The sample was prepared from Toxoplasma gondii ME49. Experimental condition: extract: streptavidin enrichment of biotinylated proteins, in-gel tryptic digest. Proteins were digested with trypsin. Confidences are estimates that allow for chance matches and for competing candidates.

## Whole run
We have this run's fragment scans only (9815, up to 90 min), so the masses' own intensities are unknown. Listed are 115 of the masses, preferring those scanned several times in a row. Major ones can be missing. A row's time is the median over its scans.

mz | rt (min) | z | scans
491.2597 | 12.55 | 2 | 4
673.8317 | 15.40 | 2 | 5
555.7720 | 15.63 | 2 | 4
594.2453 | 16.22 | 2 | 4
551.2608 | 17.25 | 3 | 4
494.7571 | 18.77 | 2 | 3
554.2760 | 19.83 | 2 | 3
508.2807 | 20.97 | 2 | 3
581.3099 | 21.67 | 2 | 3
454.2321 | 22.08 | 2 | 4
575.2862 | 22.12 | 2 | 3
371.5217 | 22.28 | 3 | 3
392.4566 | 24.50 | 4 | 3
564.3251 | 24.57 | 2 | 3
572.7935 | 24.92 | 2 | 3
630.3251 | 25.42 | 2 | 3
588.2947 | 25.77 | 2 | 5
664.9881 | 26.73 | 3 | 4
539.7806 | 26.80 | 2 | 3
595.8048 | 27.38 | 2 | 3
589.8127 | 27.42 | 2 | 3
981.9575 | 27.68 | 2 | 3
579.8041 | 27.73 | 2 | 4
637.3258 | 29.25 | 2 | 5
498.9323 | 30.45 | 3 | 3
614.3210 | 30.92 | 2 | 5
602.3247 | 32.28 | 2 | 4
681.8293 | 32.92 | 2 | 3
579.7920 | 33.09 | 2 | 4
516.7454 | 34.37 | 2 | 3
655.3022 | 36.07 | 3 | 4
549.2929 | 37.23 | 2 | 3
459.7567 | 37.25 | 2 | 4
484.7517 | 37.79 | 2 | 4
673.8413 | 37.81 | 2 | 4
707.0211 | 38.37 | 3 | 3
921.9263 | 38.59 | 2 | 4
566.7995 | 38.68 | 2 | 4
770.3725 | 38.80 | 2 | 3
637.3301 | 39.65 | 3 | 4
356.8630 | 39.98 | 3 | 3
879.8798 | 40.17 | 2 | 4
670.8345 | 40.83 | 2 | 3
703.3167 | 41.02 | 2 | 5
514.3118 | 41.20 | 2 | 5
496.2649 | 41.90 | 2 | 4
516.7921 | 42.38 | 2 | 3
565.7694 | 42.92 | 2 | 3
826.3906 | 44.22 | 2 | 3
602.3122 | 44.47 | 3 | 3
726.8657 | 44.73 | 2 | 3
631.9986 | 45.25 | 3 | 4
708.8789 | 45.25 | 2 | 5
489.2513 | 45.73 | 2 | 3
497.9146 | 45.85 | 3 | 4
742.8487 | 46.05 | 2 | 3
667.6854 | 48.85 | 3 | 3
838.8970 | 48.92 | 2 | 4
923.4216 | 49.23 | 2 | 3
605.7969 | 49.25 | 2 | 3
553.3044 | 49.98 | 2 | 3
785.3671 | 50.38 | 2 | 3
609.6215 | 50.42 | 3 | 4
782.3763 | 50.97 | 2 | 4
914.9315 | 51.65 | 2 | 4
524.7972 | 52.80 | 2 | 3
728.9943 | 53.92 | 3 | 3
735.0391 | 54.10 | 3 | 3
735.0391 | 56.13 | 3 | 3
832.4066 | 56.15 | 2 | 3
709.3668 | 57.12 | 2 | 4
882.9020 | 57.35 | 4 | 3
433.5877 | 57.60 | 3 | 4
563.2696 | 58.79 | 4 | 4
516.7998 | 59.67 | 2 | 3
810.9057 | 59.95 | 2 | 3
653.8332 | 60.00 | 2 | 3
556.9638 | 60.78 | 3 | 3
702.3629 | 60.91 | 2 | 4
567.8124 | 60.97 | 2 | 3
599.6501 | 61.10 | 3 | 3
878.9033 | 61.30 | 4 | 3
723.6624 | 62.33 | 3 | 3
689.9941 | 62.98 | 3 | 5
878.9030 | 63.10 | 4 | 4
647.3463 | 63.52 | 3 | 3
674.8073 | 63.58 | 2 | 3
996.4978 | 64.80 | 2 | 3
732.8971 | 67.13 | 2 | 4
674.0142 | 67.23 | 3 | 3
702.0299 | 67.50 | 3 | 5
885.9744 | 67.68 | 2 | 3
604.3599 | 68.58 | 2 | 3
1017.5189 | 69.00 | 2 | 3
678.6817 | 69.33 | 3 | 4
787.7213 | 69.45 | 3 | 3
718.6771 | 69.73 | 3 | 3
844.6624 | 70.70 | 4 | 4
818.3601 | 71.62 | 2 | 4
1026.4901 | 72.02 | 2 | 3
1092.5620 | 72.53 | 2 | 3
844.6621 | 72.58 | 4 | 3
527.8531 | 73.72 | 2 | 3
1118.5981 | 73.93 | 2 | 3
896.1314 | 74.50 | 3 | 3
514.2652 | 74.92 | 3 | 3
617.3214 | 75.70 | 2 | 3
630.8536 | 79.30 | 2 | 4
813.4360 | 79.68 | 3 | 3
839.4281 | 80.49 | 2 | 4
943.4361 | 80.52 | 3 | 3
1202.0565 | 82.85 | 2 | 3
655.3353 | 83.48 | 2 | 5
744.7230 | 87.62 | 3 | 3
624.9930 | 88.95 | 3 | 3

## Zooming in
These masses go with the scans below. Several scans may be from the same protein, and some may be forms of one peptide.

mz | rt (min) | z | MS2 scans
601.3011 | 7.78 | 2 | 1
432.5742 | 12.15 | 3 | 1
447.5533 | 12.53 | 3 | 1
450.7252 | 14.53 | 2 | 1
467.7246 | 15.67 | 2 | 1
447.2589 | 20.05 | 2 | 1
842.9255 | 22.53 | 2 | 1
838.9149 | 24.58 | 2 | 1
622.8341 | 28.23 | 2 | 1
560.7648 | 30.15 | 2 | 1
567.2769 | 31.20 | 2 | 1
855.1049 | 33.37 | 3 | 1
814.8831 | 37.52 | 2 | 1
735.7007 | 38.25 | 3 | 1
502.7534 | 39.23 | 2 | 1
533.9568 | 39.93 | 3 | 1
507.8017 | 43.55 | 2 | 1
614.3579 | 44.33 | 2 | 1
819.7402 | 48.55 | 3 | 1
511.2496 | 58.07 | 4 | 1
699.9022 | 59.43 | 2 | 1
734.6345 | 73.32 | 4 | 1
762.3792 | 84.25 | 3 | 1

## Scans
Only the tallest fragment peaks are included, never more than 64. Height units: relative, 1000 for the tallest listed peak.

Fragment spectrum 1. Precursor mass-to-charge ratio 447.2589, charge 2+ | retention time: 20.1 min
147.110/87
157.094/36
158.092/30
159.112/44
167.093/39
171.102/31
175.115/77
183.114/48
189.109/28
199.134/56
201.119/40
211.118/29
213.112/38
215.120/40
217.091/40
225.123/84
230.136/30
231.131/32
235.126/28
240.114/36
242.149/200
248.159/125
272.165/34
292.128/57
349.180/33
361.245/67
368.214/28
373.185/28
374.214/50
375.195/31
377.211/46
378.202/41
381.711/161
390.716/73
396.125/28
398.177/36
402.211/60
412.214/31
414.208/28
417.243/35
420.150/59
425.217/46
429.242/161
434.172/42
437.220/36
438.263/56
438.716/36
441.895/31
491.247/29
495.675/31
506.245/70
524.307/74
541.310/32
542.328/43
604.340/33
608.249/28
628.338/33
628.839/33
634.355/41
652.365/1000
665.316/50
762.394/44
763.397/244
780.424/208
Marked peaks:
y1: 147.11
y2: 248.16
y3: 361.25
y4: 524.31
y6: 652.37
y7: 780.42
y7++: 390.72
b2: 242.15
y2-NH3: 231.13
y6-H2O: 634.36
y7-NH3: 763.40
y7-H2O++: 381.71
b2-NH3: 225.12
b6-H2O: 628.34
int(GAY): 292.13
int(YLT): 378.20
Top hit: LQGAYLTK, probability 99%
From: SAG-related sequence SRS44 (SRS44, S8EZL1)

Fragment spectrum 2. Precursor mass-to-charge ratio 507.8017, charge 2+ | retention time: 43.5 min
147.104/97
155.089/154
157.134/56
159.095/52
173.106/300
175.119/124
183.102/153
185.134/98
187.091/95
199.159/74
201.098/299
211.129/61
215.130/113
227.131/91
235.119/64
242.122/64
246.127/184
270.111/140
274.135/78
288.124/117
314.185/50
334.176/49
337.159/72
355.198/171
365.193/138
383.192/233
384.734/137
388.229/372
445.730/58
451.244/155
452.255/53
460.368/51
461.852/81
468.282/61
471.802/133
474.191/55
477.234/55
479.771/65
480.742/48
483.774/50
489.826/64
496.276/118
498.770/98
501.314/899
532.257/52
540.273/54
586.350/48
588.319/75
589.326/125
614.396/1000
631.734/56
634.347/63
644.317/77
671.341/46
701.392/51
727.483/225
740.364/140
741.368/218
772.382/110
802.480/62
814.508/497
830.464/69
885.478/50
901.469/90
Marked peaks:
y1: 175.12
y3: 388.23
y4: 501.31
y5: 614.40
y6: 727.48
y7: 814.51
b3-H2O: 270.11
b4-H2O: 383.19
b5-H2O: 496.28
Top hit: EASLILNVR, probability 99%
From: SAG-related sequence SRS44 (SRS44, S8EZL1)

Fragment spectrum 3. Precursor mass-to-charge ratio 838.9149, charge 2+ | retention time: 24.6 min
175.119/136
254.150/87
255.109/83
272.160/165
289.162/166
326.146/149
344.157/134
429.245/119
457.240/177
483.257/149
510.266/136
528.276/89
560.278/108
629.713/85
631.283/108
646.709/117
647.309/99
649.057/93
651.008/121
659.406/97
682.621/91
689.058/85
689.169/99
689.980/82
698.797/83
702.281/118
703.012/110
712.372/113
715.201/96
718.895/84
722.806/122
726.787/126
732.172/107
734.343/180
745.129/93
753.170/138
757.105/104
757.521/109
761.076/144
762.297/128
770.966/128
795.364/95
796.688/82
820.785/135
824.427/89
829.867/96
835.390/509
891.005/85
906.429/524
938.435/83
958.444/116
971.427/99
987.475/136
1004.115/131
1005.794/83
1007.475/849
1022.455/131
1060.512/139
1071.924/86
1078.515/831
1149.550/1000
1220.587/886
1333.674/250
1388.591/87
Marked peaks:
y1: 175.12
y5: 560.28
y6: 647.31
y7: 734.34
y8: 835.39
y9: 906.43
y10: 1007.48
y11: 1078.52
y12: 1149.55
y13: 1220.59
y14: 1333.67
b4: 344.16
b5: 457.24
b6: 528.28
y11-H2O: 1060.51
b3-H2O: 255.11
b4-H2O: 326.15
b6-H2O: 510.27
b10-H2O: 824.43
a5: 429.25
int(SAL-H2O): 254.15
int(SAL): 272.16
Top hit: GQSALAAATATSSGEQAR, probability 99%
From: AP2 domain transcription factor AP2VIIa-4 (AP2VIIA4, S8F917)

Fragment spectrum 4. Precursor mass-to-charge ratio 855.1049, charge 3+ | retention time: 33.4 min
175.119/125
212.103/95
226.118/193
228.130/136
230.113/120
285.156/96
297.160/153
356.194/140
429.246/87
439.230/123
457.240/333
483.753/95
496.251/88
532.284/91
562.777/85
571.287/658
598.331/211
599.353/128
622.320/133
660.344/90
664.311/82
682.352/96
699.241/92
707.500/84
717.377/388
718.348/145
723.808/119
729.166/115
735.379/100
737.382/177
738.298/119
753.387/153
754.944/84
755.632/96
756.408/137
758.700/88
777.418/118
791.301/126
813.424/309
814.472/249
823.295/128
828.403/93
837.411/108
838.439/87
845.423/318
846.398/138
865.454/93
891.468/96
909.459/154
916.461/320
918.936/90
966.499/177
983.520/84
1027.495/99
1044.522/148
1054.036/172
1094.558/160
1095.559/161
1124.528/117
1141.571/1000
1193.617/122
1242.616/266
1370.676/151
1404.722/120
Marked peaks:
y1: 175.12
y4: 532.28
y6: 660.34
y8: 845.42
y9: 916.46
y10: 1044.52
y11: 1141.57
y11++: 571.29
y12: 1242.62
y13: 1370.68
y14++: 735.38
y22++: 1054.04
b4: 356.19
b5: 457.24
b7: 682.35
b8: 753.39
b11: 966.50
b13: 1094.56
b14: 1193.62
y8-NH3: 828.40
y10-NH3: 1027.50
y11-NH3++: 562.78
y23-H2O++: 1095.56
b5-H2O: 439.23
b10-H2O: 891.47
b16-H2O: 1404.72
a5: 429.25
int(QT-H2O): 212.10
int(PQ): 226.12
int(QT): 230.11
int(GVQ): 285.16
Top hit: AGVQTPQAGVGAGVQTPQAQGGATQQR, probability 99%
From: Emp24/gp25L/p24 family protein (TGME49_310750, A0A125YIQ0)

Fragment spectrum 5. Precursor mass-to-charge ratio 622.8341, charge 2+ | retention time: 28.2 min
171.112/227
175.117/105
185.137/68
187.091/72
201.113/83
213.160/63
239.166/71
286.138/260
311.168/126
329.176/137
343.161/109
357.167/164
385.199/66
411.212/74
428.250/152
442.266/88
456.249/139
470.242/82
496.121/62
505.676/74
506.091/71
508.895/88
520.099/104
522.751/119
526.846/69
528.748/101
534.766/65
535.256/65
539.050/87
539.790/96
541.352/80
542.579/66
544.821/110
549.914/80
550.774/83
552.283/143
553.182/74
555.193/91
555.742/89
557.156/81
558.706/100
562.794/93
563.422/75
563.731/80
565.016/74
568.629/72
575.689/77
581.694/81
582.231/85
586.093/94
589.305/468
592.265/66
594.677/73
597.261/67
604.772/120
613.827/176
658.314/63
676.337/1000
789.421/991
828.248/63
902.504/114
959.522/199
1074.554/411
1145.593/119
Marked peaks:
y1: 175.12
y5: 589.31
y6: 676.34
y7: 789.42
y8: 902.50
y9: 959.52
y10: 1074.55
y11: 1145.59
b2: 171.11
b3: 286.14
b4: 343.16
b5: 456.25
a5: 428.25
p-H2O++: 613.83
Top hit: VADGLLSGQQTR, probability 99%
From: AP2 domain transcription factor AP2VIIa-4 (AP2VIIA4, S8F917)

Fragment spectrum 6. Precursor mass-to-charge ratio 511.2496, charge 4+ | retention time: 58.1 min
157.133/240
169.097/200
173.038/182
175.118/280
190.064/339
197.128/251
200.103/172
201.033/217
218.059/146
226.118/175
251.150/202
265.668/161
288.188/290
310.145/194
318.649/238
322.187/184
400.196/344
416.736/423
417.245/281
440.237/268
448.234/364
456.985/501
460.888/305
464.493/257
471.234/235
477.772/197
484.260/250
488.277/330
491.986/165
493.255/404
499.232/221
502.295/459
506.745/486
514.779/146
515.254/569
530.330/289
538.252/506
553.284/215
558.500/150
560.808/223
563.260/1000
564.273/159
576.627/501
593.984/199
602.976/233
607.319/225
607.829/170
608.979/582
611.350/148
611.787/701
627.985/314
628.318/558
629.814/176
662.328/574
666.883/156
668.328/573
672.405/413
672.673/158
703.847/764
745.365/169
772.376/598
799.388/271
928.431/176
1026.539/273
Marked peaks:
y1: 175.12
y3: 448.23
y4: 563.26
y5: 662.33
y6: 799.39
y6++: 400.20
y7: 928.43
y7+++: 310.15
y8++: 538.25
y9++: 611.79
y10++: 668.33
y11++: 703.85
y12++: 772.38
y12+++: 515.25
y14+++: 576.63
y15+++: 608.98
y15++++: 456.99
y16+++: 627.99
b2: 218.06
b5: 499.23
b6++: 318.65
b12+++: 460.89
a2: 190.06
a5: 471.23
p-H2O++++: 506.75
int(PA): 169.10
int(GPA): 226.12
int(LH): 251.15
int(ALH): 322.19
y16+++ isotope: 628.32
Top hit: C[Carbamidomethyl]GPALHALFFEHVDC[Carbamidomethyl]LR, probability 99%
From: AP2 domain transcription factor AP2VIIa-4 (AP2VIIA4, S8F917)

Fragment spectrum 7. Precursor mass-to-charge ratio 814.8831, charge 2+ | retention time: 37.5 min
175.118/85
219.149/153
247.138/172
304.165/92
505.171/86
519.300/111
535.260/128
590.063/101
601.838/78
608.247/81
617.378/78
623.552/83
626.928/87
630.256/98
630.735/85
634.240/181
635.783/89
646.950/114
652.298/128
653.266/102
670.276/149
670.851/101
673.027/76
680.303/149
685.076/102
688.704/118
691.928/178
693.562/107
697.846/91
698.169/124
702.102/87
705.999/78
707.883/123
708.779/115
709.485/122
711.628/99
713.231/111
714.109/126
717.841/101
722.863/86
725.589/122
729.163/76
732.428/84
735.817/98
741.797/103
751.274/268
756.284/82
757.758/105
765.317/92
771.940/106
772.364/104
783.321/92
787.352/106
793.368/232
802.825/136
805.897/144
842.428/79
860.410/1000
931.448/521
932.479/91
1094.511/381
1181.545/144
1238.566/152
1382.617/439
Marked peaks:
y1: 175.12
y8: 860.41
y9: 931.45
y10: 1094.51
y11: 1181.55
y12: 1238.57
y14: 1382.62
b3: 304.17
b7-H2O: 680.30
a2: 219.15
Top hit: VFGSGSYAPEDSVASR, probability 99%
From: AP2 domain transcription factor AP2VIIa-4 (AP2VIIA4, S8F917)

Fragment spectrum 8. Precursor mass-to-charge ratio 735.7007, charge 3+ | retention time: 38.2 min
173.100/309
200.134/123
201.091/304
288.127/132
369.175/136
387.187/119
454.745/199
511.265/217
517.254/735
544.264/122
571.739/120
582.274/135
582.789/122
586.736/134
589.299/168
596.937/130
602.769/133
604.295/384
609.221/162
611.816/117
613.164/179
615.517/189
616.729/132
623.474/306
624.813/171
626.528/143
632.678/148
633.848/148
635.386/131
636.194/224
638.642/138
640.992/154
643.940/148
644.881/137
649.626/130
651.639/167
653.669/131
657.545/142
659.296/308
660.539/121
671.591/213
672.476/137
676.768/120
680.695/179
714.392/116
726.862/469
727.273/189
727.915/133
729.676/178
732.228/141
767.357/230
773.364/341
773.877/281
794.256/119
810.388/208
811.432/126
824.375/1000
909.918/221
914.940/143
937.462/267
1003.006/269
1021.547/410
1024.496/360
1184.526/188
Marked peaks:
y6: 604.30
y7: 767.36
y8: 824.38
y9: 937.46
y10: 1024.50
y11: 1184.53
y16++: 810.39
y20++: 1003.01
b4: 387.19
b9: 811.43
b10++: 454.75
b4-H2O: 369.18
b12-NH3++: 582.79
Top hit: AESVAKPAGPIC[Carbamidomethyl]SLGYSPGSEK, probability 99%
From: SAG-related sequence SRS44 (SRS44, S8EZL1)

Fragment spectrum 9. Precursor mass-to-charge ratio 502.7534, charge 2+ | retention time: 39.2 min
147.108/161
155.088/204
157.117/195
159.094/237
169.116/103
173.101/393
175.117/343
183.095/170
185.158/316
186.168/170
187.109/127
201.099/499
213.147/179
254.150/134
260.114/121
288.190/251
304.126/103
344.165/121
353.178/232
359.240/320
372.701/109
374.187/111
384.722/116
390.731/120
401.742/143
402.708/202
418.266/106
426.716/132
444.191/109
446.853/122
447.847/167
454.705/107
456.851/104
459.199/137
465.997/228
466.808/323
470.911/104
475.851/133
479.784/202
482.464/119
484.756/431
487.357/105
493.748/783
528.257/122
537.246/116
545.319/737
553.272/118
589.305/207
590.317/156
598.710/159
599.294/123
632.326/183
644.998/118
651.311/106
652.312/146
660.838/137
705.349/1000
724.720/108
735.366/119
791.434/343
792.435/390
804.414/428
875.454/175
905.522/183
Marked peaks:
y1: 175.12
y3: 359.24
y4: 545.32
y5: 705.35
y5++: 353.18
y6: 804.41
y6++: 402.71
y7: 875.45
p-H2O++: 493.75
Top hit: EAVC[Carbamidomethyl]WAIR, probability 99%
From: Protein phosphatase methylesterase 1 (TGME49_262140, S8F1L7)

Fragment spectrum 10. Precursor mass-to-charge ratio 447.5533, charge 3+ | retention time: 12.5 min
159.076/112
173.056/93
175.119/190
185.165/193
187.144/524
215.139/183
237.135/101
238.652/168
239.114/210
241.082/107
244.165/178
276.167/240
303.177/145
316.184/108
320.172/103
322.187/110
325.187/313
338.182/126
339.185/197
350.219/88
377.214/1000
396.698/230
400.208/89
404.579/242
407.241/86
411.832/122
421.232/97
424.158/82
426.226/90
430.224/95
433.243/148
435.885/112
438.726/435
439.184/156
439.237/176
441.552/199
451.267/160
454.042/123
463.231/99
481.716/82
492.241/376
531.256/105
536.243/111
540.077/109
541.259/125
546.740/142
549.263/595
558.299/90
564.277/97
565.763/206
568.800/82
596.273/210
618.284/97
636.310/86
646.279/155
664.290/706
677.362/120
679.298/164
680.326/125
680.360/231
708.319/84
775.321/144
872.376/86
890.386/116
Marked peaks:
y1: 175.12
y2: 276.17
y3: 377.21
y4: 492.24
y5: 549.26
y6: 664.29
y8: 890.39
b3: 350.22
b4: 451.27
b6: 677.36
b6++: 339.19
b7++: 396.70
y5-H2O: 531.26
y6-H2O: 646.28
y7-H2O: 775.32
y8-H2O: 872.38
a2: 185.17
p-H2O+++: 441.55
int(DG): 173.06
int(VH): 237.14
int(HT): 239.11
int(VHT-H2O): 320.17
int(VHT): 338.18
Top hit: LVHTPEDGDTTR, probability 99%
From: SAG-related sequence SRS44 (SRS44, S8EZL1)

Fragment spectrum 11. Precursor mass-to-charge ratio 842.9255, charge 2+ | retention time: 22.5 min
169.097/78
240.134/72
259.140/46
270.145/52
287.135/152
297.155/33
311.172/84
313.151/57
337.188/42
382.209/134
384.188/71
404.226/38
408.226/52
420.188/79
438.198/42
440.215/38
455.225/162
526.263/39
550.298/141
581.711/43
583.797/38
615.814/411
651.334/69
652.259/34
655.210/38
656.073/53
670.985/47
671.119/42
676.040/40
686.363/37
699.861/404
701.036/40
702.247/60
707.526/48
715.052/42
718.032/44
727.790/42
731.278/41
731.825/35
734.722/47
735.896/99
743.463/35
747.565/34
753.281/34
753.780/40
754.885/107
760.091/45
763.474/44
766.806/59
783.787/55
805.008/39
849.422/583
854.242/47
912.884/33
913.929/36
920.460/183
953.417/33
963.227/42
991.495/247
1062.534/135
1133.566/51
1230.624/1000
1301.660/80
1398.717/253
Marked peaks:
y3: 404.23
y7: 849.42
y8: 920.46
y9: 991.50
y10: 1062.53
y11: 1133.57
y12: 1230.62
y12++: 615.81
y13: 1301.66
y13++: 651.33
y14: 1398.72
y14++: 699.86
b3: 287.14
b4: 384.19
b5: 455.23
y15-H2O++: 754.89
b5-NH3: 438.20
a3: 259.14
int(PA): 169.10
int(APA): 240.13
int(QPA): 297.16
int(APAA): 311.17
int(PAPA): 337.19
int(PAAAA): 382.21
int(PAPAA): 408.23
Top hit: TGQPAPAAAAPGYQTQR, probability 99%
From: Emp24/gp25L/p24 family protein (TGME49_310750, A0A125YIQ0)

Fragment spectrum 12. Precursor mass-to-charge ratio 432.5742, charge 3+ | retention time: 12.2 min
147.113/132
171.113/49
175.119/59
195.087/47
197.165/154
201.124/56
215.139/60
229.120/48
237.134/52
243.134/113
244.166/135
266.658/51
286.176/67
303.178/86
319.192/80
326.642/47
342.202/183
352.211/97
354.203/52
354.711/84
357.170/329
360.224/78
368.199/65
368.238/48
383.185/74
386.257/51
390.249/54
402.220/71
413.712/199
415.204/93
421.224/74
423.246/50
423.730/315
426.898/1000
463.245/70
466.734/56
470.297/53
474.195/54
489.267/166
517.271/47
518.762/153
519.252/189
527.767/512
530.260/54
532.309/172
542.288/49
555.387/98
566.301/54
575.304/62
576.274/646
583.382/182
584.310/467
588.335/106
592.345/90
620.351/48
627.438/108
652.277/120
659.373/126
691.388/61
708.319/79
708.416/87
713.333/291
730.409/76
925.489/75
Marked peaks:
y1: 175.12
y3: 303.18
y5: 519.25
y6: 576.27
y7: 713.33
y7++: 357.17
y8++: 413.71
y9: 925.49
y9++: 463.25
y10++: 527.77
y11++: 584.31
b4: 470.30
b5: 583.38
y10-H2O++: 518.76
y11-H2O++: 575.30
b3-NH3: 354.20
b6-NH3++: 352.21
b10-NH3++: 517.27
a5: 555.39
p-NH3+++: 426.90
int(HG): 195.09
int(EV-CO): 201.12
int(IE-CO): 215.14
int(EV): 229.12
int(IE): 243.13
int(IEV): 342.20
Top hit: KIEVIHGSEGAR, probability 99%
From: SAG-related sequence SRS44 (SRS44, S8EZL1)
Probably co-isolated: KRPSPAAVEAAAK (3+, m/z 432.59): y1 147.11, y4 360.22, y5 489.27, y6 588.34, y7 659.37, b7 708.42, y8 730.41

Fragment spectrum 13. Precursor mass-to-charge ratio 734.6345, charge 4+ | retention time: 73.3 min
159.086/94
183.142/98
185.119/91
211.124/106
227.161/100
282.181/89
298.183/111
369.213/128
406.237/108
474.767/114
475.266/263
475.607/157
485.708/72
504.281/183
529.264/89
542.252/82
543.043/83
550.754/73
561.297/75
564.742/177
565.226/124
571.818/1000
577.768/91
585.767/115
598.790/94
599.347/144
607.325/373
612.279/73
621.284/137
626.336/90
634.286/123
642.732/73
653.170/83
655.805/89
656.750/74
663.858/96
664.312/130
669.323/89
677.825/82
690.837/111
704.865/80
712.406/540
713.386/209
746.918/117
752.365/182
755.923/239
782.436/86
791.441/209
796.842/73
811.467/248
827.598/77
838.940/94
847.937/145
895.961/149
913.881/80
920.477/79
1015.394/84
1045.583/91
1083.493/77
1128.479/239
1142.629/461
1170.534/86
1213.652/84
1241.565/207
Marked peaks:
y7: 811.47
y7++: 406.24
y8++: 474.77
y9: 1045.58
y10: 1142.63
y10++: 571.82
y13++: 712.41
y14++: 755.92
y14+++: 504.28
y15++: 791.44
b9: 1015.39
b10: 1128.48
b10++: 564.74
b11: 1241.57
b11++: 621.28
b12++: 677.83
y14-H2O++: 746.92
y15-H2O++: 782.44
b11-H2O++: 612.28
int(PLA): 282.18
int(LASP): 369.21
Top hit: ASPFC[Carbamidomethyl]HEGELLLASPLAPPHPDILTPR, probability 90%
From: AP2 domain transcription factor AP2VIIa-4 (AP2VIIA4, S8F917)

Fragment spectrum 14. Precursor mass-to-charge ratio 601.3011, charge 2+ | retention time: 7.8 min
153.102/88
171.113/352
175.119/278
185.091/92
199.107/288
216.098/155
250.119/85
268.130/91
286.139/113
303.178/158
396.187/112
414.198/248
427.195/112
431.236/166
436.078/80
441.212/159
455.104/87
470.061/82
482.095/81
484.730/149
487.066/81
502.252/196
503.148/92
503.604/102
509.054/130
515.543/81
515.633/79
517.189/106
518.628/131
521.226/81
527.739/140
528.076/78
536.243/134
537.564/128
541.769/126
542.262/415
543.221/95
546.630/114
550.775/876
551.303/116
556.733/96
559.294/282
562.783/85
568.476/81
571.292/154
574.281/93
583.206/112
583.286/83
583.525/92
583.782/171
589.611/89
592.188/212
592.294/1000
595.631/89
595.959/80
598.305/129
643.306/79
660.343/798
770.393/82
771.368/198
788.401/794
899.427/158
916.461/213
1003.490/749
Marked peaks:
y1: 175.12
y2: 303.18
y3: 431.24
y4: 559.29
y5: 660.34
y6: 788.40
y7: 916.46
y8: 1003.49
y8++: 502.25
y9++: 550.78
b2: 199.11
b3: 286.14
b4: 414.20
b5: 542.26
b6: 643.31
b7: 771.37
b8: 899.43
y6-H2O: 770.39
y9-H2O++: 541.77
b3-H2O: 268.13
b4-H2O: 396.19
a2: 171.11
p-H2O++: 592.29
int(PS): 185.09
int(SQ): 216.10
int(PSQQ): 441.21
Top hit: TPSQQTQQQR, probability 99%
From: Emp24/gp25L/p24 family protein (TGME49_310750, A0A125YIQ0)

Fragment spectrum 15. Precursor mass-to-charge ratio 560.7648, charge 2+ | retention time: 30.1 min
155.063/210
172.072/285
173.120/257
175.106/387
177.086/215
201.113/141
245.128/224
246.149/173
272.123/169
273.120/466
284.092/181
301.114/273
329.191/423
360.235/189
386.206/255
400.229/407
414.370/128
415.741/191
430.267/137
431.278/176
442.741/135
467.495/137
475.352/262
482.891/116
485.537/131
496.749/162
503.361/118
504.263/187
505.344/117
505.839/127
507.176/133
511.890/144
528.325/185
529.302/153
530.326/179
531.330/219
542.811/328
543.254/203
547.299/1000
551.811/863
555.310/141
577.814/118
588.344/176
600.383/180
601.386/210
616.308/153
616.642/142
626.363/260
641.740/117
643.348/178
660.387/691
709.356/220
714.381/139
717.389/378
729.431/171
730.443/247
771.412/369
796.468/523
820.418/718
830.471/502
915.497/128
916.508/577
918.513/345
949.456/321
Marked peaks:
y3: 329.19
y4: 400.23
y5: 547.30
y6: 660.39
y7: 820.42
y8: 949.46
b2: 172.07
b3: 301.11
y6-NH3: 643.35
b3-NH3: 284.09
a3: 273.12
Top hit: GNEC[Carbamidomethyl]IFAGPR, probability 99%
From: SAG-related sequence SRS44 (SRS44, S8EZL1)

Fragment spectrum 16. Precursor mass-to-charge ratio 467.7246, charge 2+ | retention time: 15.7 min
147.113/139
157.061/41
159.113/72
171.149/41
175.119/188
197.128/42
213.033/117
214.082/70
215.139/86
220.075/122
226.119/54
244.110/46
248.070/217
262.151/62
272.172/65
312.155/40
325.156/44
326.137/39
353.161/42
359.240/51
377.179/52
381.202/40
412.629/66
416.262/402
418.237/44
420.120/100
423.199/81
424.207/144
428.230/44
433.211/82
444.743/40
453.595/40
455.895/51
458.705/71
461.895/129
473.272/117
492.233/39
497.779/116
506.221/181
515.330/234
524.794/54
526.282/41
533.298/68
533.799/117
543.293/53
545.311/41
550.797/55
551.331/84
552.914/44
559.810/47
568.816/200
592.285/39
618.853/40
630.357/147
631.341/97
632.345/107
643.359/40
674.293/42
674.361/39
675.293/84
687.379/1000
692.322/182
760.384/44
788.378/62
Marked peaks:
y1: 175.12
y3: 359.24
y4: 416.26
y5: 515.33
y6: 630.36
y7: 687.38
y8++: 424.21
b2: 248.07
b4: 420.12
a2: 220.08
Top hit: SC[Carbamidomethyl]GDVGALR, probability 99%
From: SAG-related sequence SRS44 (SRS44, S8EZL1)

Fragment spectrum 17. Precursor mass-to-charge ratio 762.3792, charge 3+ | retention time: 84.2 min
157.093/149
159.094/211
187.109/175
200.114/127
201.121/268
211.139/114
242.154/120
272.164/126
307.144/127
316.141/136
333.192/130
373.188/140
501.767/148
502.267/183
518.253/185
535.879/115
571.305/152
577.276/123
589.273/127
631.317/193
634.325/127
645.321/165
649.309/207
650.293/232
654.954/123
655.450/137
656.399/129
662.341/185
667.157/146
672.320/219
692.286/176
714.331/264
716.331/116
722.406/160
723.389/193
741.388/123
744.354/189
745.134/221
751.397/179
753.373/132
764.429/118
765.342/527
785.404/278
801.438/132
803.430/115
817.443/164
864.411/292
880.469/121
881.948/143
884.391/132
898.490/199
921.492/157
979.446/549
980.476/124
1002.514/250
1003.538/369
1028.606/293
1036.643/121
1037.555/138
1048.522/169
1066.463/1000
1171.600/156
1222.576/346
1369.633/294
Marked peaks:
y2: 333.19
y6: 765.34
y7: 864.41
y8: 979.45
y9: 1066.46
y11: 1222.58
y12: 1369.63
b2: 201.12
b5: 518.25
b8: 803.43
b8-H2O: 785.40
b9-H2O: 898.49
imm. W: 159.09
Top hit: ISSTELATIFGVSDVDSETWK, probability 99%
From: non-specific serine/threonine protein kinase (CDPK1, A0A125YH30)

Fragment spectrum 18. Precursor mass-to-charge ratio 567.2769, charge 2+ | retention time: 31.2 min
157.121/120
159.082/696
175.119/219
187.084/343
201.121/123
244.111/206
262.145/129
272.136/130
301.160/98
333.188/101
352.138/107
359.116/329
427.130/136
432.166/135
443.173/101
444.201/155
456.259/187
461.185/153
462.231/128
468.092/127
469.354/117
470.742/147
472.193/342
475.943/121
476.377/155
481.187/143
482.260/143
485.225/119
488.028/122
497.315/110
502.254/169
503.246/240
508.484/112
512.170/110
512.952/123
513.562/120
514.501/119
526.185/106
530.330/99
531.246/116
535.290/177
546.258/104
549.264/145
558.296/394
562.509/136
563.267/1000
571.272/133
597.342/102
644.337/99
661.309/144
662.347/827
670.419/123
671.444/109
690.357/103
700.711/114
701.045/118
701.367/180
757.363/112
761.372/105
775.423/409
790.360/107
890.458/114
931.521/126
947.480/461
Marked peaks:
y1: 175.12
y3: 333.19
y4: 462.23
y6: 662.35
y8: 890.46
y9: 947.48
b4: 359.12
b6: 571.27
y6-H2O: 644.34
Top hit: DAGDLVTEASR, probability 99%
From: AP2 domain transcription factor AP2VIII-6 (AP2VIII6, S8GIY9)

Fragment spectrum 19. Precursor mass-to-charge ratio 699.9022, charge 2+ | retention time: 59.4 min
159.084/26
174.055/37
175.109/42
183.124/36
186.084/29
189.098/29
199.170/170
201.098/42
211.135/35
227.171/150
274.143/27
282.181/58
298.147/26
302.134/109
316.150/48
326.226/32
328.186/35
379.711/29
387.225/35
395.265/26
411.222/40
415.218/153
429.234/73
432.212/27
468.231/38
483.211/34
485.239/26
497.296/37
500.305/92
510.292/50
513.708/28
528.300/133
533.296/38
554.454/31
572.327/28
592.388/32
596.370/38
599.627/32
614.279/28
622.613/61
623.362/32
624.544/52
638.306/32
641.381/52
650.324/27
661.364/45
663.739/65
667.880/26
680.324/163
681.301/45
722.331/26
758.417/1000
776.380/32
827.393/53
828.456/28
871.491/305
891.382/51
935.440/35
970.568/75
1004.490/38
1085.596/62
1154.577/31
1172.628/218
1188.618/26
Marked peaks:
y5: 533.30
y7: 661.36
y8: 758.42
y8++: 379.71
y9: 871.49
y10: 970.57
y11: 1085.60
y12: 1172.63
b2: 227.17
b4: 429.23
b5: 528.30
b6: 641.38
b4-H2O: 411.22
b5-H2O: 510.29
a5: 500.31
int(SDV): 302.13
int(LSD): 316.15
int(DVL): 328.19
int(LSDV): 415.22
Top hit: LLSDVLPGATLGSR, probability 99%
From: SAG-related sequence SRS44 (SRS44, S8EZL1)

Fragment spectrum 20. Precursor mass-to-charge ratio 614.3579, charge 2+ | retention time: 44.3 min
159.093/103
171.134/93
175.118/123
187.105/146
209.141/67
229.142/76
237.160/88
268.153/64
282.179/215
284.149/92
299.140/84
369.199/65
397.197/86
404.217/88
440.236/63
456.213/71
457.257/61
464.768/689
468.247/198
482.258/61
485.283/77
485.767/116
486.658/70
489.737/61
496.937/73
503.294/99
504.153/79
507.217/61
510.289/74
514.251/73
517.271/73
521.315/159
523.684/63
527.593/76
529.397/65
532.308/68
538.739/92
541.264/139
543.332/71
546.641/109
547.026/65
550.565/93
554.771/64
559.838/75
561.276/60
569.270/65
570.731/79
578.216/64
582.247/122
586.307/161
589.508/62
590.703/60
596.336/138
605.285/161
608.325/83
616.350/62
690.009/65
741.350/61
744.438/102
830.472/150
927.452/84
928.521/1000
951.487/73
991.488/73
Marked peaks:
y1: 175.12
y3: 404.22
y4: 503.29
y6: 744.44
y8: 928.52
y8++: 464.77
y9++: 521.32
b2: 187.11
y4-H2O: 485.28
b3-H2O: 282.18
Top hit: VSLPSQLVQTR, probability 99%
From: Protein phosphatase methylesterase 1 (TGME49_262140, S8F1L7)

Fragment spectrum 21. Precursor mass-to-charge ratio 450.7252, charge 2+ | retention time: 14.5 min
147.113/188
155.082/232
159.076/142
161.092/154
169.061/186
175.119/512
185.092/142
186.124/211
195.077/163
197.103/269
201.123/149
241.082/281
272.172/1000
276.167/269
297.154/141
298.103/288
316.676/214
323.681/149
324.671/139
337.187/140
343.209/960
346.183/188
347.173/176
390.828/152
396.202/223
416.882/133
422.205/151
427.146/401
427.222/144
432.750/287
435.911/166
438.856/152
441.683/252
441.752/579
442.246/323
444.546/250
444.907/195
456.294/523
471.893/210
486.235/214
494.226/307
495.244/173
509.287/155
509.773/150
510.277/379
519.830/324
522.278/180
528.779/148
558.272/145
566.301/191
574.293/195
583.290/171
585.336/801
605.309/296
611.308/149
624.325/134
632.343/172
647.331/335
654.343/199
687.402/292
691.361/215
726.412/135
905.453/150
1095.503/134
Marked peaks:
y1: 175.12
y2: 272.17
y3: 343.21
y4: 456.29
y5: 585.34
b2-H2O: 169.06
b3-H2O: 298.10
b4-H2O: 427.15
a2: 159.08
Top hit: EGEELAPR, probability 99%
From: AP2 domain transcription factor AP2VIII-6 (AP2VIII6, S8GIY9)

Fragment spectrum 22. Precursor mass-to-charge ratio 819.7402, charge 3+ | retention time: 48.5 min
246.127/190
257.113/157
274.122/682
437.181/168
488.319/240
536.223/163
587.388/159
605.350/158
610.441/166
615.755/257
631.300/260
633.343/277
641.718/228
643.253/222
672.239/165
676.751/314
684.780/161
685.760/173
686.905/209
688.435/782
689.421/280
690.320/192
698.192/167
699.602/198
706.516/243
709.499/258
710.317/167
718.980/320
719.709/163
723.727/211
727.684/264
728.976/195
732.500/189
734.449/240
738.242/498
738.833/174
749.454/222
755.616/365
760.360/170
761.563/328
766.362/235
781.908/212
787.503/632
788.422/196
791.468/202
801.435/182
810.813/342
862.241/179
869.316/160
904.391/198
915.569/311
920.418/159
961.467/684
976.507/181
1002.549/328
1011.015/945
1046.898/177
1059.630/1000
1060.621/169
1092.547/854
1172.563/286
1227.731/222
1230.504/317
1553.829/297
Marked peaks:
y4: 488.32
y5: 587.39
y6: 688.44
y7: 787.50
y8: 915.57
y15: 1553.83
y19++: 1011.02
y20++: 1092.55
y21++: 1172.56
b2: 274.12
b3: 437.18
b10: 1230.50
b10++: 615.76
y12-H2O++: 605.35
a2: 246.13
Top hit: LC[Carbamidomethyl]YVC[Carbamidomethyl]AHPDNPAGSQVTVITVR, probability 99%
From: SAG-related sequence SRS44 (SRS44, S8EZL1)

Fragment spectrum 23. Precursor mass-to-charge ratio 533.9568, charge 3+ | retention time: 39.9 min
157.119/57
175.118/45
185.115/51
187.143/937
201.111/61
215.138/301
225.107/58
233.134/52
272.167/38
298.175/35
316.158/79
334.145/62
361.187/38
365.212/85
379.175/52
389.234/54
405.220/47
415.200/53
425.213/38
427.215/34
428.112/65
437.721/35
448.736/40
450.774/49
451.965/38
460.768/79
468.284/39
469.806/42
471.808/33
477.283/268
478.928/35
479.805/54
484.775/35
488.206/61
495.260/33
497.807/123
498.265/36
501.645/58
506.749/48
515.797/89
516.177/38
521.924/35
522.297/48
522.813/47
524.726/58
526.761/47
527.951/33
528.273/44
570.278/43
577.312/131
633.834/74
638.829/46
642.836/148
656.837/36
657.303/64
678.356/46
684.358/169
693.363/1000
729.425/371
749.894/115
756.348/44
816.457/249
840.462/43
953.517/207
Marked peaks:
y1: 175.12
y7: 729.43
y7++: 365.21
y8: 816.46
y9: 953.52
y11++: 577.31
y12++: 642.84
y13++: 693.36
y14++: 749.89
b2: 215.14
b13++: 656.84
y12-H2O++: 633.83
y13-H2O++: 684.36
b3-H2O: 298.18
b8-H2O++: 427.22
a2: 187.14
p-H2O+++: 527.95
p-NH3+++: 528.27
int(TVHS): 425.21
Top hit: TLTMTVHSPGSVTLR, probability 99%
From: SAG-related sequence SRS44 (SRS44, S8EZL1)

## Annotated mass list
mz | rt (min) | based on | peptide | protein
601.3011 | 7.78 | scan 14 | TPSQQTQQQR | Emp24/gp25L/p24 family protein (A0A125YIQ0)
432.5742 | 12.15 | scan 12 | KIEVIHGSEGAR | SRS44
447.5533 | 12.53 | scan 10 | LVHTPEDGDTTR | SRS44
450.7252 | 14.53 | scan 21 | EGEELAPR | AP2VIII6
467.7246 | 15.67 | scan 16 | SC[Carbamidomethyl]GDVGALR | SRS44
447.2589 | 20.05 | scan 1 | LQGAYLTK | SRS44
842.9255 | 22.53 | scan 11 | TGQPAPAAAAPGYQTQR | Emp24/gp25L/p24 family protein (A0A125YIQ0)
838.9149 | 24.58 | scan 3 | GQSALAAATATSSGEQAR | AP2VIIA4
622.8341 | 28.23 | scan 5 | VADGLLSGQQTR | AP2VIIA4
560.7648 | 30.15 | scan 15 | GNEC[Carbamidomethyl]IFAGPR | SRS44
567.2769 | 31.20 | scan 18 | DAGDLVTEASR | AP2VIII6
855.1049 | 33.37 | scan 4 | AGVQTPQAGVGAGVQTPQAQGGATQQR | Emp24/gp25L/p24 family protein (A0A125YIQ0)
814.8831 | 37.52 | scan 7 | VFGSGSYAPEDSVASR | AP2VIIA4
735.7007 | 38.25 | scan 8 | AESVAKPAGPIC[Carbamidomethyl]SLGYSPGSEK | SRS44
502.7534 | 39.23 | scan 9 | EAVC[Carbamidomethyl]WAIR | Protein phosphatase methylesterase 1 (S8F1L7)
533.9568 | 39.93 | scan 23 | TLTMTVHSPGSVTLR | SRS44
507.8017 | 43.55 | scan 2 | EASLILNVR | SRS44
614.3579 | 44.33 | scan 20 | VSLPSQLVQTR | Protein phosphatase methylesterase 1 (S8F1L7)
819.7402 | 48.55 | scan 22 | LC[Carbamidomethyl]YVC[Carbamidomethyl]AHPDNPAGSQVTVITVR | SRS44
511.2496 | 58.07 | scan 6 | C[Carbamidomethyl]GPALHALFFEHVDC[Carbamidomethyl]LR | AP2VIIA4
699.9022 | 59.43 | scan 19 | LLSDVLPGATLGSR | SRS44
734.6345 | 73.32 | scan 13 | ASPFC[Carbamidomethyl]HEGELLLASPLAPPHPDILTPR | AP2VIIA4
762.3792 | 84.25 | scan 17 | ISSTELATIFGVSDVDSETWK | CDPK1

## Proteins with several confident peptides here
- Scans 1, 2, 8, 10, 12, 15, 16, 19, 22 and 23: 10 peptides of SAG-related sequence SRS44 (SRS44, S8EZL1). These scans cover residues 100-111, 191-212, 1054-1067, 1118-1139, 1188-1197, 1645-1652, 1724-1732, 1791-1802, 2000-2014 and 2040-2048 of its 2451 residues.
- Scans 3, 5, 6, 7 and 13: 5 peptides of AP2 domain transcription factor AP2VIIa-4 (AP2VIIA4, S8F917). These scans cover residues 808-834, 1280-1291, 1421-1437, 1606-1623 and 1875-1890 of its 3431 residues.
- Scans 4, 11 and 14: 3 peptides of Emp24/gp25L/p24 family protein (TGME49_310750, A0A125YIQ0). These scans cover residues 215-231, 285-294 and 328-354 of its 601 residues.
- Scans 9 and 20: 2 peptides of Protein phosphatase methylesterase 1 (TGME49_262140, S8F1L7). These scans cover residues 295-302 and 314-324 of its 452 residues.
- Scans 18 and 21: 2 peptides of AP2 domain transcription factor AP2VIII-6 (AP2VIII6, S8GIY9). These scans cover residues 1515-1525 and 1603-1610 of its 1764 residues.